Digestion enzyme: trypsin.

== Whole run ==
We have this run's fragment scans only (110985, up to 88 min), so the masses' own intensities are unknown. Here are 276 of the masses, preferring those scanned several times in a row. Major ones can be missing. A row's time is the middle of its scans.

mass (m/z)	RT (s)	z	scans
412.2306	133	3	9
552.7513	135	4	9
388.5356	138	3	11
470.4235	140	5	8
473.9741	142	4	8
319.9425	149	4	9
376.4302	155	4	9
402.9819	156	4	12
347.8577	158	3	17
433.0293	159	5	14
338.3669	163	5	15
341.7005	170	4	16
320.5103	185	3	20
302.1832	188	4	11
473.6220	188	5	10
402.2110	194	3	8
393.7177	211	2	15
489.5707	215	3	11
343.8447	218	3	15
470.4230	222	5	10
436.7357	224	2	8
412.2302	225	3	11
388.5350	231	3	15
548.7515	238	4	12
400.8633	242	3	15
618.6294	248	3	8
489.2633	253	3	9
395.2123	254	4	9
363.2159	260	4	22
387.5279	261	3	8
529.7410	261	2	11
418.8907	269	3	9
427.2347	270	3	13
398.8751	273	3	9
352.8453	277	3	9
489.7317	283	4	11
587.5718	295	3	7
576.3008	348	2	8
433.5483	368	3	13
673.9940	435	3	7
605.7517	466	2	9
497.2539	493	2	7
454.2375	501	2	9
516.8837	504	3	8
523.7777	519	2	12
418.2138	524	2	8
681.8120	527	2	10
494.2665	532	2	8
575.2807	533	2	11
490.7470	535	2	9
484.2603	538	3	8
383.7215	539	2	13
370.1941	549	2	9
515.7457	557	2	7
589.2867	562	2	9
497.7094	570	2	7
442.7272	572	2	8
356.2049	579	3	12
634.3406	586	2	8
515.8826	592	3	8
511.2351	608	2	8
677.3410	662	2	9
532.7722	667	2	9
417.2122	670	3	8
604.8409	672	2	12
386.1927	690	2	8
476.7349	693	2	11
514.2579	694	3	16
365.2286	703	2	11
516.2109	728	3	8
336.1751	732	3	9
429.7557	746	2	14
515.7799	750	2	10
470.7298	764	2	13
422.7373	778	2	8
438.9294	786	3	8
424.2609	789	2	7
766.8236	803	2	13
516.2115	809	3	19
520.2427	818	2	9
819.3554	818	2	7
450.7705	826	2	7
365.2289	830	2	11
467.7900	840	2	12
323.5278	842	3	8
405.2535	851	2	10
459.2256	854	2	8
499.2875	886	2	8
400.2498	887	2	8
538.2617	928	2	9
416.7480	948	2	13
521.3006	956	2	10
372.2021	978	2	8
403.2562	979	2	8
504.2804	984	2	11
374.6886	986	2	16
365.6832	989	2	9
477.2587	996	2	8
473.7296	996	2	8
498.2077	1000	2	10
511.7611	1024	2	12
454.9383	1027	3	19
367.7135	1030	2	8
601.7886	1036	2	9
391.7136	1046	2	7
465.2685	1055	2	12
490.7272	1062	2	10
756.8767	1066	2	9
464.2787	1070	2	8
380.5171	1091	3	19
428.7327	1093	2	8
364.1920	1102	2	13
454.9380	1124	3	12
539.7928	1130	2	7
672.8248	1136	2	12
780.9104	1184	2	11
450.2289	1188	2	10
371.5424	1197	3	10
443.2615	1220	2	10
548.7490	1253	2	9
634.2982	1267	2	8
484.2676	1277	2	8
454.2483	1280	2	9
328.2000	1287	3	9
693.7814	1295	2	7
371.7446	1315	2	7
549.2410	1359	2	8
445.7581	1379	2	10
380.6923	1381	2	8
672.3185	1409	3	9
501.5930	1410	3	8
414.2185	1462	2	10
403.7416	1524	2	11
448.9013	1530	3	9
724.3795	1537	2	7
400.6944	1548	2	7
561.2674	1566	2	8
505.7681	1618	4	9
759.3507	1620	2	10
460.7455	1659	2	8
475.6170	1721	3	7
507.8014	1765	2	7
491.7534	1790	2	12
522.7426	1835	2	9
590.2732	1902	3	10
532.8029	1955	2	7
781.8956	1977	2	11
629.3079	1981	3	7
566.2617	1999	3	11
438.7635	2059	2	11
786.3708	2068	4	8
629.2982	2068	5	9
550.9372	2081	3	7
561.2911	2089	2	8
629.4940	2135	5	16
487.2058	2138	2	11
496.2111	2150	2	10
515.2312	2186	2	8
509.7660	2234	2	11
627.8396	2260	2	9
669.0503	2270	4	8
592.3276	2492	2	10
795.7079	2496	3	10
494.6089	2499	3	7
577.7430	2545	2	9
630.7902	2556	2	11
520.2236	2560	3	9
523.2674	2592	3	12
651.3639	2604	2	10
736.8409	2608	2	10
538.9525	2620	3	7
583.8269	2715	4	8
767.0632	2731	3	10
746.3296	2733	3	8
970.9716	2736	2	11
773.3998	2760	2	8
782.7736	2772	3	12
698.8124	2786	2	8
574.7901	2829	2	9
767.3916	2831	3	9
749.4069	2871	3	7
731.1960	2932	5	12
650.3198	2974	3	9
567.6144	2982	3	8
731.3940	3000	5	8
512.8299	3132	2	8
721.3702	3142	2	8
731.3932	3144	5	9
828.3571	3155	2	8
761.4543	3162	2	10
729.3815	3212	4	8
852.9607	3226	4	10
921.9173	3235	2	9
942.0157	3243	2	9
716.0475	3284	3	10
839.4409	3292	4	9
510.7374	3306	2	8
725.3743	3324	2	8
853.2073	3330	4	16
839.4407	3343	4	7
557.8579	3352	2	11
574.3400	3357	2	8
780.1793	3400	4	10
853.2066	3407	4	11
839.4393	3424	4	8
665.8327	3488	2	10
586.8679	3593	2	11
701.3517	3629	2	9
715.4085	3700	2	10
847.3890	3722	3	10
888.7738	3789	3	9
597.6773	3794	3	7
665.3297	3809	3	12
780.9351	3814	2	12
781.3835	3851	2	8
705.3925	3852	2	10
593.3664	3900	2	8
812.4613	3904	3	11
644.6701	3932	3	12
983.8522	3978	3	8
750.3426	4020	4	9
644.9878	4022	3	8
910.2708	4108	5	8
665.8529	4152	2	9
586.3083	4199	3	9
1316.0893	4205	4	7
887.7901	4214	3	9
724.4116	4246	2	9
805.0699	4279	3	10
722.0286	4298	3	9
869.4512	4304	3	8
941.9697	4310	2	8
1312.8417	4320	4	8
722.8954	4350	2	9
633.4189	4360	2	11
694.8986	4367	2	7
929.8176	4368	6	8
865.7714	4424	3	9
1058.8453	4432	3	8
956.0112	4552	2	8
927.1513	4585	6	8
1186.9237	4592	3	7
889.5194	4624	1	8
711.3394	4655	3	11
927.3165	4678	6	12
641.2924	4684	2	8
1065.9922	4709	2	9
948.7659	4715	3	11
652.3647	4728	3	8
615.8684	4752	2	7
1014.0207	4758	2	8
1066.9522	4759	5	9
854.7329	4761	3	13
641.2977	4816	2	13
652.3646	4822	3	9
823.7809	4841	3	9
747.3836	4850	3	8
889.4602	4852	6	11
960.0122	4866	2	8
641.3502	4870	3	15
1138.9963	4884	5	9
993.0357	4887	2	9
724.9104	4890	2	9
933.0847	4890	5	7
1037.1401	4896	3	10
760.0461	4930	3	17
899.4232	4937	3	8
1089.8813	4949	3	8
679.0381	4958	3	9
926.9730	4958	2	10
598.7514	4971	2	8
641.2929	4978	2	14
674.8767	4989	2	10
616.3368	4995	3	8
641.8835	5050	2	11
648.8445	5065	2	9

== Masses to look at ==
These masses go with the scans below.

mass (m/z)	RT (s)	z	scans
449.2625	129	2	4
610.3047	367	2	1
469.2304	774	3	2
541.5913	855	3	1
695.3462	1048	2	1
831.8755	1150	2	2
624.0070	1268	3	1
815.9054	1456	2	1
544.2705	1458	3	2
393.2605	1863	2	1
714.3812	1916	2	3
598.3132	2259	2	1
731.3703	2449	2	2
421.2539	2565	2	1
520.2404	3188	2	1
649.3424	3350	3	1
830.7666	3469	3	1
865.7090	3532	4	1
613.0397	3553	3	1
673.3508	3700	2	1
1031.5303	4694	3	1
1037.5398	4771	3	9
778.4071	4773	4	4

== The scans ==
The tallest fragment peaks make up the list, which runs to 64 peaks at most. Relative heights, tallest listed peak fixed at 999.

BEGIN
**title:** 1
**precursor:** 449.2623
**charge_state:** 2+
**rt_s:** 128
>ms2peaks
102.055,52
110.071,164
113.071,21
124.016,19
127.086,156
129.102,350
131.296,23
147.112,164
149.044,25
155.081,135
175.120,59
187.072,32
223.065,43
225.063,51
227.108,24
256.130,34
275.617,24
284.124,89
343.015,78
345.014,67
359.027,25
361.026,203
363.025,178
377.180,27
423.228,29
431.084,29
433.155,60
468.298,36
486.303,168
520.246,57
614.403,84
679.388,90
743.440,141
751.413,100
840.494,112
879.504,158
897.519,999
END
First choice: GPEKPNKK (secure)
Fragment annotation:
ion	m/z
y1	147.112
y4	486.303
y5	614.403
y6	743.440
y7	840.494
b2	155.081
b3	284.124
b7	751.413
y1-H2O	129.102
a2	127.086
a3	256.130
precursor	897.519
imm E	102.055

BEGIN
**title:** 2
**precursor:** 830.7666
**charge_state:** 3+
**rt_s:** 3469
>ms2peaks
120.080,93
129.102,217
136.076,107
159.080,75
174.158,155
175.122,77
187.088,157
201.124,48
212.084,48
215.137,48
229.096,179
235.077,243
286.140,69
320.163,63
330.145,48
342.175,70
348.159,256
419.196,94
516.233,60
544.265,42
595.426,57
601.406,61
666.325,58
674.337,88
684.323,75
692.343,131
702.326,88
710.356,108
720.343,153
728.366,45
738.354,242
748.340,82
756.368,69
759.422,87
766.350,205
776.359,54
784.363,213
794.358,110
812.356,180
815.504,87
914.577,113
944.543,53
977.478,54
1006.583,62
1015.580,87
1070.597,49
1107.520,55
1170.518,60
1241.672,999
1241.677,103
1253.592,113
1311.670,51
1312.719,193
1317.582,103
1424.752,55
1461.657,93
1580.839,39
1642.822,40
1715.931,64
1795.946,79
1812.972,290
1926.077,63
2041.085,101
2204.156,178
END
First choice: DAVYDLPHDGHQNIVTLLDVVR isolated at M+1 (favoured)
Fragment annotation:
ion	m/z
y1	175.122
y7	815.504
y8	914.577
y15	1715.931
y16	1812.972
y17	1926.077
y18	2041.085
y19	2204.156
b3	286.140
y16-NH3	1795.946
b7-H2O	756.368
a2	159.080
imm Y	136.076

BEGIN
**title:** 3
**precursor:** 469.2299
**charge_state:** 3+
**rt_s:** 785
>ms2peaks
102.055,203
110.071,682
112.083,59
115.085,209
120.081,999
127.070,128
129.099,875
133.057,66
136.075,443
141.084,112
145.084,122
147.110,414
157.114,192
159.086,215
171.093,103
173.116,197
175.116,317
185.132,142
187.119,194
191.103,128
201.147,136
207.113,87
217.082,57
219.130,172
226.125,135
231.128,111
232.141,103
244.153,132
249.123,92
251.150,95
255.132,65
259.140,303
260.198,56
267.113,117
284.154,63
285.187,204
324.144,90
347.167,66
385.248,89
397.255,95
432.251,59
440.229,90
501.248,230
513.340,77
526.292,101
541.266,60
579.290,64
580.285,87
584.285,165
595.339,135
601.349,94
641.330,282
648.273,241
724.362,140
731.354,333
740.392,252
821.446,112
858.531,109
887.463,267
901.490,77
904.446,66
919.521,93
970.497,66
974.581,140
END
First choice: VGNTM[+15.9949]FVDEHLK (probable)
Fragment annotation:
ion	m/z
y2	260.198
y3	397.255
y4	526.292
y5	641.330
y6	740.392
y7	887.463
y8-CH4SO	970.497
b6-H2O	648.273
imm E	102.055
imm H	110.071
imm F	120.081

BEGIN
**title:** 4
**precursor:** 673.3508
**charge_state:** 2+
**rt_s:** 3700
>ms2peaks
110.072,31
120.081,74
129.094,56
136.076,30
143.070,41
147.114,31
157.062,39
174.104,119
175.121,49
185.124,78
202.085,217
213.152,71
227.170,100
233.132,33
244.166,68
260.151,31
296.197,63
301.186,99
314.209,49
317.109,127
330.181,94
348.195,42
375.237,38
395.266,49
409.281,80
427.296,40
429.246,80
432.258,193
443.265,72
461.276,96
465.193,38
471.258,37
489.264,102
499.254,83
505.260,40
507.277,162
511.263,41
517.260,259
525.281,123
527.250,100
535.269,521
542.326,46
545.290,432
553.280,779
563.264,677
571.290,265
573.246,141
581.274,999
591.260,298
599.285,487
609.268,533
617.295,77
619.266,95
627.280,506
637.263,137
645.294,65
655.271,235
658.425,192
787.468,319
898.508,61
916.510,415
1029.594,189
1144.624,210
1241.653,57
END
First choice: NSDLEELLGSIR (secure)
Fragment annotation:
ion	m/z
y1	175.121
y3	375.237
y4	432.258
y6	658.425
y7	787.468
y8	916.510
y9	1029.594
y10	1144.624
b2	202.085
b3	317.109
y8-H2O	898.508

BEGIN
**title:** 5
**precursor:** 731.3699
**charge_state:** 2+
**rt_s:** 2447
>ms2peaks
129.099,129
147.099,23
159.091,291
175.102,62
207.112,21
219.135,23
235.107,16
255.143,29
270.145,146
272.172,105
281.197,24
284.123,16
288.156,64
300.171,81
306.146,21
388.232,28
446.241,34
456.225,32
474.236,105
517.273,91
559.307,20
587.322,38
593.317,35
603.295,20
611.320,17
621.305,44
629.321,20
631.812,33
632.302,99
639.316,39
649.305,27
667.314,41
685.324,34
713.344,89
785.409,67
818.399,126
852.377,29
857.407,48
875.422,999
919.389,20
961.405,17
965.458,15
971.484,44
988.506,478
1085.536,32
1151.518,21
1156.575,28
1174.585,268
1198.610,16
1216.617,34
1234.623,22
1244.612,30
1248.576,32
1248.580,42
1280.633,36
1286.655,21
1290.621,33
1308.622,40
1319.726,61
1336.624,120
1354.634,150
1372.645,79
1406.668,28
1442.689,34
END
First choice: SSIWLGSVDEVNR (secure)
Fragment annotation:
ion	m/z
y3	388.232
y4	517.273
y5	632.302
y7	818.399
y8	875.422
y9	988.506
y10	1174.585
b3	288.156
b4	474.236
b5	587.322
y8-H2O	857.407
y9-NH3	971.484
y10-H2O	1156.575
b3-H2O	270.145
b4-H2O	456.225
a4	446.241
IW internal	300.171
imm W	159.091

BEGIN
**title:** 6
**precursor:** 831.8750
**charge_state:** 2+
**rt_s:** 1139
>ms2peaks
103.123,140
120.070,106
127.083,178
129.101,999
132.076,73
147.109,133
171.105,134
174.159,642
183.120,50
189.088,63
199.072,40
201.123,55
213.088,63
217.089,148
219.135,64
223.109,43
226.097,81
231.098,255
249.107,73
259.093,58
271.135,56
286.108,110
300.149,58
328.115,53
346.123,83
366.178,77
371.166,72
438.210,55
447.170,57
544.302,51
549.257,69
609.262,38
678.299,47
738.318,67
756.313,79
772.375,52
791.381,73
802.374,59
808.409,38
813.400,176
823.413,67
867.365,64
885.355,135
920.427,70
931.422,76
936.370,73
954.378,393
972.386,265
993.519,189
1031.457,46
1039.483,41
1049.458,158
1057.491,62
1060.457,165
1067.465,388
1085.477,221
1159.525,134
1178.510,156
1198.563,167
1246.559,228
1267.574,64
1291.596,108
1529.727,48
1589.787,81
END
First choice: DSTISVEEN[-17.0265]GVSAESR (outside chance); or NQQLEEELEESDAK isolated at M+1 (outside chance)
Fragment annotation, taking the likeliest candidate:
ion	m/z
y5	549.257
y8	802.374
y9	931.422
y10	1060.457
y11	1159.525
y12	1246.559
y15-H2O	1529.727
b3-H2O	286.108

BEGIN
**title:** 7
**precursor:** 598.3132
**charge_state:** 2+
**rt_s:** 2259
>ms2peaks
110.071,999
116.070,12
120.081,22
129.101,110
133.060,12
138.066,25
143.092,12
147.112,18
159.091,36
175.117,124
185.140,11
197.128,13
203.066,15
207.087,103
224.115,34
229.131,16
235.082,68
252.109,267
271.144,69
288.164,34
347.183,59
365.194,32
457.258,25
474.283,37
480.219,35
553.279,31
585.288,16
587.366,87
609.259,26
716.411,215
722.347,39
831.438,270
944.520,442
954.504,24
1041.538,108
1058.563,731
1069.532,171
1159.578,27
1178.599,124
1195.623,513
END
First choice: HNIDELWLR (secure)
Fragment annotation:
ion	m/z
y1	175.117
y3	474.283
y4	587.366
y5	716.411
y6	831.438
y7	944.520
y8	1058.563
b2	252.109
b3	365.194
b4	480.219
b5	609.259
b6	722.347
y3-NH3	457.258
y8-NH3	1041.538
b2-NH3	235.082
b3-H2O	347.183
a2	224.115
precursor	1195.623
imm H	110.071
imm W	159.091

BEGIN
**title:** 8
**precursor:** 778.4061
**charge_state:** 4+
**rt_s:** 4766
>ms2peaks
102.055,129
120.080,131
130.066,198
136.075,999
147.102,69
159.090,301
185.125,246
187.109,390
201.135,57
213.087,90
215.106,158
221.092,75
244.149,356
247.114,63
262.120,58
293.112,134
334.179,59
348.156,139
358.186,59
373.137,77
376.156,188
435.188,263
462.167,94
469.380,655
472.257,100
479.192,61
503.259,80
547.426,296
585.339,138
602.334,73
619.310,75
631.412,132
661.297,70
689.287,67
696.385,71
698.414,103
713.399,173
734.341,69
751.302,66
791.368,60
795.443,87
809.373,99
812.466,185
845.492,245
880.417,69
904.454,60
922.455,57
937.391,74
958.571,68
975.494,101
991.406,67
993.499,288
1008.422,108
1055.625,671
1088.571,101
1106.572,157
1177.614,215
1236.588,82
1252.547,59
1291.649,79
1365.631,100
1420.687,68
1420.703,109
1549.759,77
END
First choice: AILDAIHDGSLANEEYETLPIFNLQVPK (probable)
Fragment annotation:
ion	m/z
y6	698.414
y7	845.492
y8	958.571
y9	1055.625
b2	185.125
b10	993.499
b11	1106.572
b12	1177.614
b13	1291.649
b14	1420.703
b15	1549.759
b10-H2O	975.494
b11-H2O	1088.571
NEE internal	373.137
PIFN internal	472.257
FNLQ internal	503.259
PIFNL internal	585.339
PIFNLQ internal	713.399
imm E	102.055
imm F	120.080
imm Y	136.075

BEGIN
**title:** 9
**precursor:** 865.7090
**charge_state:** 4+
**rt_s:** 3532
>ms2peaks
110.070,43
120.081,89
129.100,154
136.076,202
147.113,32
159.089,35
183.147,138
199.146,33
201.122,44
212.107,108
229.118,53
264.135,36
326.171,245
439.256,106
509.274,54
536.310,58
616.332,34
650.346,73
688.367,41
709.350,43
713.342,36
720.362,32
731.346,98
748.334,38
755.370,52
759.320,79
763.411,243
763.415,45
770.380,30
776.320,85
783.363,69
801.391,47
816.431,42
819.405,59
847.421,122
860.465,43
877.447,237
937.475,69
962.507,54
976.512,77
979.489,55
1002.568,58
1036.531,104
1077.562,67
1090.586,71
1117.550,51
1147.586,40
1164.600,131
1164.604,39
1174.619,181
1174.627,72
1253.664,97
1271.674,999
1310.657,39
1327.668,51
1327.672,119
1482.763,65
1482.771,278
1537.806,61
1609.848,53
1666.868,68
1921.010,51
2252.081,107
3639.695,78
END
First choice: YGKPIYTNVQYPIPIDIPNPPTVNPTGVYAR isolated at M+2 (probable)
Fragment annotation:
ion	m/z
y7	763.411
y8	877.447
y9	976.512
y10	1077.562
y11	1174.619
y12	1271.674
y14	1482.771
y18	1921.010
b8	937.475
b9	1036.531
b10	1164.604
b11	1327.668
b13	1537.806
y12-H2O	1253.664
y16-NH3++	847.421
b10-NH3	1147.586
b11-NH3	1310.657
TV internal	201.122
ID internal	229.118
PID internal	326.171
IPID internal	439.256
PPTVN internal	509.274
PIPID internal	536.310
PIDIPN internal	650.346
PIYTNV internal	688.367
imm Y	136.076

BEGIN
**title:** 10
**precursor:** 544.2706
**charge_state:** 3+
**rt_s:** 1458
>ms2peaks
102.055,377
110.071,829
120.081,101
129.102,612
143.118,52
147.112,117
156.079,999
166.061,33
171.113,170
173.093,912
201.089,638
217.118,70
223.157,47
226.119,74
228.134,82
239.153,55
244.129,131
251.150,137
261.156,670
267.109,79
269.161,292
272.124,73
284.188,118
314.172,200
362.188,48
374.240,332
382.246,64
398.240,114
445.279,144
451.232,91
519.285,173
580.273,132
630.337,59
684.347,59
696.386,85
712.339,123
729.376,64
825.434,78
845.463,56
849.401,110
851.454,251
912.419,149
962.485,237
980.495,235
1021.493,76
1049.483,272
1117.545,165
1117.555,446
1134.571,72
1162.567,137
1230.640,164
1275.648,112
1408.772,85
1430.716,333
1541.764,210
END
First choice: AEAEIHEGFQHLLH (secure)
Fragment annotation:
ion	m/z
y1	156.079
y2	269.161
y3	382.246
y7	851.454
y8	980.495
y9	1117.555
y10	1230.640
y12	1430.716
b2	201.089
b3	272.124
y2-H2O	251.150
y5-NH3	630.337
y8-H2O	962.485
y13-H2O	1541.764
a2	173.093
a3	244.129
HE internal	267.109
AEI internal	314.172
AEIH internal	451.232
imm E	102.055
imm H	110.071
imm F	120.081

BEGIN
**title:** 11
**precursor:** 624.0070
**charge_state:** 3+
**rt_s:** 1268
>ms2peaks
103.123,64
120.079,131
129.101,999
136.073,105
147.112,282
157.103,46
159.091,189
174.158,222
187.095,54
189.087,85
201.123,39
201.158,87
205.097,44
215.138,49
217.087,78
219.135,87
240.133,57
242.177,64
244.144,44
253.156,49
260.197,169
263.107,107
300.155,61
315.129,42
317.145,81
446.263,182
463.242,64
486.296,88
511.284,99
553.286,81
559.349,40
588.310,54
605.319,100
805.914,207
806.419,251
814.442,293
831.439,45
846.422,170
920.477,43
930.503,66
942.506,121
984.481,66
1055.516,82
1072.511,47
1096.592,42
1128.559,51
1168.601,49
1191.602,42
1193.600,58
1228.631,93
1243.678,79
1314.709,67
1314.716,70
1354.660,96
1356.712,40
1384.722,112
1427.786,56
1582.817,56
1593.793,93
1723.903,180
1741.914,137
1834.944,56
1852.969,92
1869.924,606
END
First choice: KQGEIAFEERPVPEIK (secure)
Fragment annotation:
ion	m/z
y1	147.112
y2	260.197
y4	486.296
y9	1096.592
y10	1243.678
y11	1314.709
y12	1427.786
y15	1741.914
b12	1384.722
b14++	805.914
b15	1723.903
y1-H2O	129.101
b2-NH3	240.133
b2-H2O++	120.079
b14-NH3	1593.793
GEI internal	300.155
QGE internal	315.129
b14++ iso1	806.419

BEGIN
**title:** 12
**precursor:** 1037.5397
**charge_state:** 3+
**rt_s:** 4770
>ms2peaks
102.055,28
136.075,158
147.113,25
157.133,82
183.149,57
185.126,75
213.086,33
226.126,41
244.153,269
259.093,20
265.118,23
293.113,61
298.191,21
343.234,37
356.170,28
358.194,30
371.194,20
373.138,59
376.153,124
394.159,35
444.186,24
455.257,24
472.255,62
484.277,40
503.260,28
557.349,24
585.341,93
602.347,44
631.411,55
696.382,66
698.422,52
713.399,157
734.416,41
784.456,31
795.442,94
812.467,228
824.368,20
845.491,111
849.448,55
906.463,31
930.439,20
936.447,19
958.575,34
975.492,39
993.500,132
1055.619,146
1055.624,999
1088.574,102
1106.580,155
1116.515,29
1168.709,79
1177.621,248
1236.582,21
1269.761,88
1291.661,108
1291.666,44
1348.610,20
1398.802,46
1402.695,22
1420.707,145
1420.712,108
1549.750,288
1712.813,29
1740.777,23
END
The same neutral mass as scan 8, in a different charge state and at about the same time. Shared peaks include scan 8's b12, b13, b14, b15, y6, y7, y8 and y9.
First choice: AILDAIHDGSLANEEYETLPIFNLQVPK (secure)
Fragment annotation:
ion	m/z
y1	147.113
y3	343.234
y6	698.422
y7	845.491
y8	958.575
y9	1055.624
y10	1168.709
y11	1269.761
y12	1398.802
b2	185.126
b5	484.277
b7	734.416
b8	849.448
b9	906.463
b10	993.500
b11	1106.580
b12	1177.621
b13	1291.666
b14	1420.707
b15	1549.750
b16	1712.813
b10-H2O	975.492
b11-H2O	1088.574
b14-H2O	1402.695
a2	157.133
EE internal	259.093
EY-CO internal	265.118
EY internal	293.113
NEE internal	373.138
YET-H2O internal	376.153
YET internal	394.159
PIFN internal	472.255
FNLQ internal	503.260
PIFNL internal	585.341
PIFNLQ internal	713.399
imm E	102.055
imm Y	136.075

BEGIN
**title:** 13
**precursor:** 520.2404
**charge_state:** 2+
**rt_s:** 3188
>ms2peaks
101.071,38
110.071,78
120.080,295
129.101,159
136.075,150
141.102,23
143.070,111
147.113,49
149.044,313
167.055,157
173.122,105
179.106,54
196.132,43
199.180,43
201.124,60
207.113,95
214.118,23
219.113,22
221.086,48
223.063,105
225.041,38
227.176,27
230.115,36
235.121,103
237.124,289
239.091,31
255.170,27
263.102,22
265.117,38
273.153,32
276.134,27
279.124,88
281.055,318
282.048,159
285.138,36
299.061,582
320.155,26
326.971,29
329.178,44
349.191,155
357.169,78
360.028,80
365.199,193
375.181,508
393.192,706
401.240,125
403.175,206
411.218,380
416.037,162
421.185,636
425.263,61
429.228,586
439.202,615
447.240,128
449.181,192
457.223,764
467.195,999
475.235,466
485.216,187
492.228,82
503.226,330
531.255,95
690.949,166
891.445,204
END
First choice: no reliable match

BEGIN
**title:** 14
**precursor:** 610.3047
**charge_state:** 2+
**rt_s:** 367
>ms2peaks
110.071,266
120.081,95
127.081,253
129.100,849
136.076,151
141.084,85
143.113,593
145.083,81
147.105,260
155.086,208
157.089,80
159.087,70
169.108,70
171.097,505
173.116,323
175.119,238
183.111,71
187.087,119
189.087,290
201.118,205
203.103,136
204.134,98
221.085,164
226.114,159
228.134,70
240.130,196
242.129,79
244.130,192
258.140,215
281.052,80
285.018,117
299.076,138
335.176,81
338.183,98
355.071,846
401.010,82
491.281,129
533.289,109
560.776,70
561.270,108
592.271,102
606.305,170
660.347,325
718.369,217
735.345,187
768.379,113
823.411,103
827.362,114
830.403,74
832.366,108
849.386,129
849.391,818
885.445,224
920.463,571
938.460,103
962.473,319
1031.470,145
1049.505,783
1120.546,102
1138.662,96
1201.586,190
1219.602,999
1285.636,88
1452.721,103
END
First choice: VASINEDMGKR (probable)
Fragment annotation:
ion	m/z
y1	175.119
y4	491.281
y5	606.305
y6	735.345
y7	849.391
y8	962.473
y9	1049.505
y10	1120.546
y10++	560.776
y7-NH3	832.366

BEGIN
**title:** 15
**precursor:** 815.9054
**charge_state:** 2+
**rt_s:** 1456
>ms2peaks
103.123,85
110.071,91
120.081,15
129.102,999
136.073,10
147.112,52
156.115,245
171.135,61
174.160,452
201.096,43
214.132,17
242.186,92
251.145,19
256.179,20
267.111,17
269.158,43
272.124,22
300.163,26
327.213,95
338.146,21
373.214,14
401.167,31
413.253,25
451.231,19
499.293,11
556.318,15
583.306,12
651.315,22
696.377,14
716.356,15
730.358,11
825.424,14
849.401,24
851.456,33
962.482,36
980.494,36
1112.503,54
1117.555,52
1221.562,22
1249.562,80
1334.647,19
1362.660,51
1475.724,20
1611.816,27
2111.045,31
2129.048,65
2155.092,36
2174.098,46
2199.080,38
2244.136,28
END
The same neutral mass as scan 10, in a different charge state and at about the same time. The peaks in common include that scan's b3, y2, y7, y8 and y9.
First choice: AEAEIHEGFQHLLH (secure)
Fragment annotation:
ion	m/z
y2	269.158
y7	851.456
y8	980.494
y9	1117.555
b3	272.124
b4	401.167
b6	651.315
b10	1112.503
b11	1249.562
b12	1362.660
b13	1475.724
y8-H2O	962.482
a11	1221.562
a12	1334.647
imm H	110.071
imm F	120.081

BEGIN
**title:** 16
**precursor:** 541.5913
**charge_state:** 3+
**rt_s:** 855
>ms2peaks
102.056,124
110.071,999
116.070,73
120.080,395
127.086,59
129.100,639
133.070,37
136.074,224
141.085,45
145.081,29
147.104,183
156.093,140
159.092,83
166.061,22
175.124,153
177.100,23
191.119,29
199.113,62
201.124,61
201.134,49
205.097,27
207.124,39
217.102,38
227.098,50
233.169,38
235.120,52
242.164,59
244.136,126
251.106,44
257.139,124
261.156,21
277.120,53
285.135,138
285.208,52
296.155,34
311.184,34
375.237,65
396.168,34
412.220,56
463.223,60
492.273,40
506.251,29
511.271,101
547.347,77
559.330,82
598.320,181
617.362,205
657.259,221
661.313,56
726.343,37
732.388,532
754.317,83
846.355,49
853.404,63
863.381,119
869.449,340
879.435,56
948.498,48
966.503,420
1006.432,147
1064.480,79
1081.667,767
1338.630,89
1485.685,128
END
First choice: HFEENPHDLESLR (secure)
Fragment annotation:
ion	m/z
y3	375.237
y5	617.362
y6	732.388
y7	869.449
y8	966.503
y11	1338.630
y12	1485.685
b2	285.135
b5	657.259
b6	754.317
y8-H2O	948.498
b3-H2O	396.168
a2	257.139
SL internal	201.124
PH-CO internal	207.124
PH internal	235.120
FE internal	277.120
imm E	102.056
imm H	110.071
imm F	120.080

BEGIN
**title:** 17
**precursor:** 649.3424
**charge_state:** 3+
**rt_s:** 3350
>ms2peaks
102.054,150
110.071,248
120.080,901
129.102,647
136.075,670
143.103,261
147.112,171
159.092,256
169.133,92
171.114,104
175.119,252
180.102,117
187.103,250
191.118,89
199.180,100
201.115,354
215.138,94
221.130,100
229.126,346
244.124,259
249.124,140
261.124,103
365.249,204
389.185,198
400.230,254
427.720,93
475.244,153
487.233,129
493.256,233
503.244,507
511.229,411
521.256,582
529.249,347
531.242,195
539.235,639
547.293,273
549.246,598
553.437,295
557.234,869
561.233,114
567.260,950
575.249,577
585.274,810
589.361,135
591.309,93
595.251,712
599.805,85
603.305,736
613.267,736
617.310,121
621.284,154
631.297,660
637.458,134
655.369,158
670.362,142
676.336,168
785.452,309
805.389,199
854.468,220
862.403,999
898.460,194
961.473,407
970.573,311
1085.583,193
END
First choice: M[+15.9949]LQPALTTIVGEEFPAGR (secure)
Fragment annotation:
ion	m/z
y1	175.119
y4	400.230
y5	547.293
y6	676.336
y7	805.389
y8	862.403
y9	961.473
b2	261.124
b3	389.185
b6	670.362
imm E	102.054
imm F	120.080

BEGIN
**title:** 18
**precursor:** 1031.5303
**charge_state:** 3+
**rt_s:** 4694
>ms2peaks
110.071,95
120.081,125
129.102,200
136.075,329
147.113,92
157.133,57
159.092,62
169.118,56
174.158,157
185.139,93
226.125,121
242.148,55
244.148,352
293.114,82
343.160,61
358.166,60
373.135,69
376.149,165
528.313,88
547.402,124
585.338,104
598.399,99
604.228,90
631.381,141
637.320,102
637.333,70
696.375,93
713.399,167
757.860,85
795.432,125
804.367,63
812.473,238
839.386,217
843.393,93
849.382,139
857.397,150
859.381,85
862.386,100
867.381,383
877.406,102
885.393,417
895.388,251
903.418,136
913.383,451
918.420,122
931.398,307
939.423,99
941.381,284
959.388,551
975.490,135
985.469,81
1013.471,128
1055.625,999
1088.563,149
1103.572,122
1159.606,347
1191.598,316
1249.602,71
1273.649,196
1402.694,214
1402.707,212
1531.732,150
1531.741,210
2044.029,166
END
First choice: AILDAIHD[-18.0106]GSLANEEYETLPIFNLQVPK (outside chance); or AILD[-18.0106]AIHDGSLANEEYETLPIFNLQVPK (outside chance); or AILDAIHDGS[-18.0106]LANEEYETLPIFNLQVPK (outside chance)
Fragment annotation, taking the likeliest candidate:
ion	m/z
y1	147.113
y9	1055.625
y9++	528.313
b10	975.490
b11	1088.563
b12	1159.606
b13	1273.649
b13++	637.333
b14	1402.694
b15	1531.741
y1-H2O	129.102
b15-NH3++	757.860
b16-NH3++	839.386
b17-H2O++	903.418
a2	157.133
NEE internal	373.135
PIFNL internal	585.338
PIFNLQ internal	713.399
imm H	110.071
imm F	120.081
imm Y	136.075

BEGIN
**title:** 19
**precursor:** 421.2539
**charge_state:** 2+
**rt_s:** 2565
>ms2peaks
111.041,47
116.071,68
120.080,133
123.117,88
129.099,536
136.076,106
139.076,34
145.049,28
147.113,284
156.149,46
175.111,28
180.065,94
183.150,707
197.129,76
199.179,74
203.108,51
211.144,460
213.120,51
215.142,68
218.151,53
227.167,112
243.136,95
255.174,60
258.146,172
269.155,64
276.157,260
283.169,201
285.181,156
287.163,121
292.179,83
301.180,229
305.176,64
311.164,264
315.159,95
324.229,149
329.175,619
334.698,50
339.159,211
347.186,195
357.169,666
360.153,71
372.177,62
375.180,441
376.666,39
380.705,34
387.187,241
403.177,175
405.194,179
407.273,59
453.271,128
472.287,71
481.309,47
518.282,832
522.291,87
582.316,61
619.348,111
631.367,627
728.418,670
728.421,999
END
First choice: LPLEIEK (outside chance); or LPLELEK (outside chance); or IPIELEK (outside chance)
Fragment annotation, taking the likeliest candidate:
ion	m/z
y1	147.113
y2	276.157
y4	518.282
y5	631.367
y6	728.418
b2	211.144
b3	324.229
b4	453.271
y2-H2O	258.146
a2	183.150
EIE internal	372.177
PLEIE internal	582.316

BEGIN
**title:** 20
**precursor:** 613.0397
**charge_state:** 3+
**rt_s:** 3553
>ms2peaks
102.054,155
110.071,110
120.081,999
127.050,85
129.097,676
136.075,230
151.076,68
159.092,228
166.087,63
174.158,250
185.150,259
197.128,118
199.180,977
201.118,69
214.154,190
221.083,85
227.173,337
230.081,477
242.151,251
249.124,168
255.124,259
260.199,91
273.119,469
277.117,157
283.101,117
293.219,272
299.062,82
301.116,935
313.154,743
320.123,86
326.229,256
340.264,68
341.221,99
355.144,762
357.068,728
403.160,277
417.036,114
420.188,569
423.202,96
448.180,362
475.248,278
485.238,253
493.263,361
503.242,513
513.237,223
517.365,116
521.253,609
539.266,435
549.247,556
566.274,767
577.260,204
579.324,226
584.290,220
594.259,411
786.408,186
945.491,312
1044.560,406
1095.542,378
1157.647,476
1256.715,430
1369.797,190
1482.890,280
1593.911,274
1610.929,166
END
First choice: LIQLLVLVDKDEPTLK (secure)
Fragment annotation:
ion	m/z
y2	260.199
y8	945.491
y9	1044.560
y10	1157.647
y10++	579.324
y11	1256.715
y12	1369.797
y13	1482.890
y14	1610.929
b2	227.173
y14-NH3	1593.911
a2	199.180
imm E	102.054

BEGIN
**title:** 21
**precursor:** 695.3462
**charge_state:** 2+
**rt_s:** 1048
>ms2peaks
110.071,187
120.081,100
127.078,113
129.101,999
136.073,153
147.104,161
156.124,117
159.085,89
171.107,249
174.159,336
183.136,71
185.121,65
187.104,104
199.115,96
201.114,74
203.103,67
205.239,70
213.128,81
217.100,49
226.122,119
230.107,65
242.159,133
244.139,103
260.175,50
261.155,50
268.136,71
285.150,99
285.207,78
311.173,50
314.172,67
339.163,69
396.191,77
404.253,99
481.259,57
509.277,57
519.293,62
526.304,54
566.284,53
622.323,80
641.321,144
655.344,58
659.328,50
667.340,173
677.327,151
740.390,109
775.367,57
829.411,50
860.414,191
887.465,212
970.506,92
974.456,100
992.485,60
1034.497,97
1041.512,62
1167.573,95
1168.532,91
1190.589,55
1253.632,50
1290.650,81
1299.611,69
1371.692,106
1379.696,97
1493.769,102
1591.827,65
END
First choice: LGNAM[+15.9949]FVDEHLK (secure)
Fragment annotation:
ion	m/z
y4	526.304
y5	641.321
y6	740.390
y7	887.465
y8	1034.497
b3	285.150
y1-H2O	129.101
y4-NH3	509.277
b4-NH3	339.163
imm H	110.071
imm F	120.081

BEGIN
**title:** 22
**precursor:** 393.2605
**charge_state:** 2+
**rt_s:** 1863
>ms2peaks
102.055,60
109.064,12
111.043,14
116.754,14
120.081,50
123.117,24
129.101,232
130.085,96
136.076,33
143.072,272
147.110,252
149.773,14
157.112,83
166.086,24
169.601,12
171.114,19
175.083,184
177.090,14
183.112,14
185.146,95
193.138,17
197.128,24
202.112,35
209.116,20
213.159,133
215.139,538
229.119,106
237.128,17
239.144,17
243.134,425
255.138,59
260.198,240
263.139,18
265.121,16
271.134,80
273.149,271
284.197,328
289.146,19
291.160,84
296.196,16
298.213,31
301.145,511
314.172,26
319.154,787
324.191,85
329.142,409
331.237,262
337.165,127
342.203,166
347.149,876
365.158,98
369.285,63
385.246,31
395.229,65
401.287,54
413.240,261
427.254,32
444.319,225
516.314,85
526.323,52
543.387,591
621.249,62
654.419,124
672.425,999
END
First choice: IEVLAIK (secure)
Fragment annotation:
ion	m/z
y1	147.110
y2	260.198
y3	331.237
y4	444.319
y5	543.387
y6	672.425
b2	243.134
b3	342.203
b5	526.323
y1-H2O	129.101
y1-NH3	130.085
y6-H2O	654.419
b3-H2O	324.191
a2	215.139
VL internal	213.159
EV internal	229.119
VLA internal	284.197
LAI internal	298.213
EVLA internal	413.240
imm E	102.055

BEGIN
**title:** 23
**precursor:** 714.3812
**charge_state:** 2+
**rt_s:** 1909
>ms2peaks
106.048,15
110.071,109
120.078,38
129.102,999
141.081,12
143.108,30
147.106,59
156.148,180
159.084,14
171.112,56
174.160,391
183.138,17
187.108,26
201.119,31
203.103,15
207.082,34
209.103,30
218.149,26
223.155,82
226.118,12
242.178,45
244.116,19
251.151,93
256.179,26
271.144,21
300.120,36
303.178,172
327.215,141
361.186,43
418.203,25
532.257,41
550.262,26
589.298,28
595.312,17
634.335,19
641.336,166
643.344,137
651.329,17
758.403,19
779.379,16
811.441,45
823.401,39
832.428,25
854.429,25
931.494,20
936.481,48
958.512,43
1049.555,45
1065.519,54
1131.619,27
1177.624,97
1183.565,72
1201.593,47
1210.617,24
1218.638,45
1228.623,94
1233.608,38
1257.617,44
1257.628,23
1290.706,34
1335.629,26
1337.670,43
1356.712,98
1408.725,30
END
First choice: HLQIIYEIN[+0.9840]QR (probable)
Fragment annotation:
ion	m/z
y2	303.178
y3	418.203
y6	823.401
y7	936.481
y8	1049.555
y9	1177.624
y10	1290.706
b2	251.151
a2	223.155
imm H	110.071

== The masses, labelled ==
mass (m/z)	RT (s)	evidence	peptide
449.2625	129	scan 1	GPEKPNKK
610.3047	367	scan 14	VASINEDMGKR
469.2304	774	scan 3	VGNTM[+15.9949]FVDEHLK
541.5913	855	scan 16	HFEENPHDLESLR
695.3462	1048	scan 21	LGNAM[+15.9949]FVDEHLK
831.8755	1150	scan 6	DSTISVEEN[-17.0265]GVSAESR (only a guess)
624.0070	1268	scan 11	KQGEIAFEERPVPEIK
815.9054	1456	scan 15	AEAEIHEGFQHLLH
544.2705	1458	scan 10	AEAEIHEGFQHLLH
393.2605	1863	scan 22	IEVLAIK
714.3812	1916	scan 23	HLQIIYEIN[+0.9840]QR
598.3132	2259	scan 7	HNIDELWLR
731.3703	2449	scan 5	SSIWLGSVDEVNR
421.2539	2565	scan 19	LPLEIEK (I or L uncertain)
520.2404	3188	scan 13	unknown
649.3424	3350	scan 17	M[+15.9949]LQPALTTIVGEEFPAGR
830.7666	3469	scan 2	DAVYDLPHDGHQNIVTLLDVVR isolated at M+1 (uncertain)
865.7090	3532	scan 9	YGKPIYTNVQYPIPIDIPNPPTVNPTGVYAR isolated at M+2
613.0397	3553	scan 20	LIQLLVLVDKDEPTLK
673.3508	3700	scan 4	NSDLEELLGSIR
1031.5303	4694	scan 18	AILDAIHD[-18.0106]GSLANEEYETLPIFNLQVPK (only a guess)
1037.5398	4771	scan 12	AILDAIHDGSLANEEYETLPIFNLQVPK
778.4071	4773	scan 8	AILDAIHDGSLANEEYETLPIFNLQVPK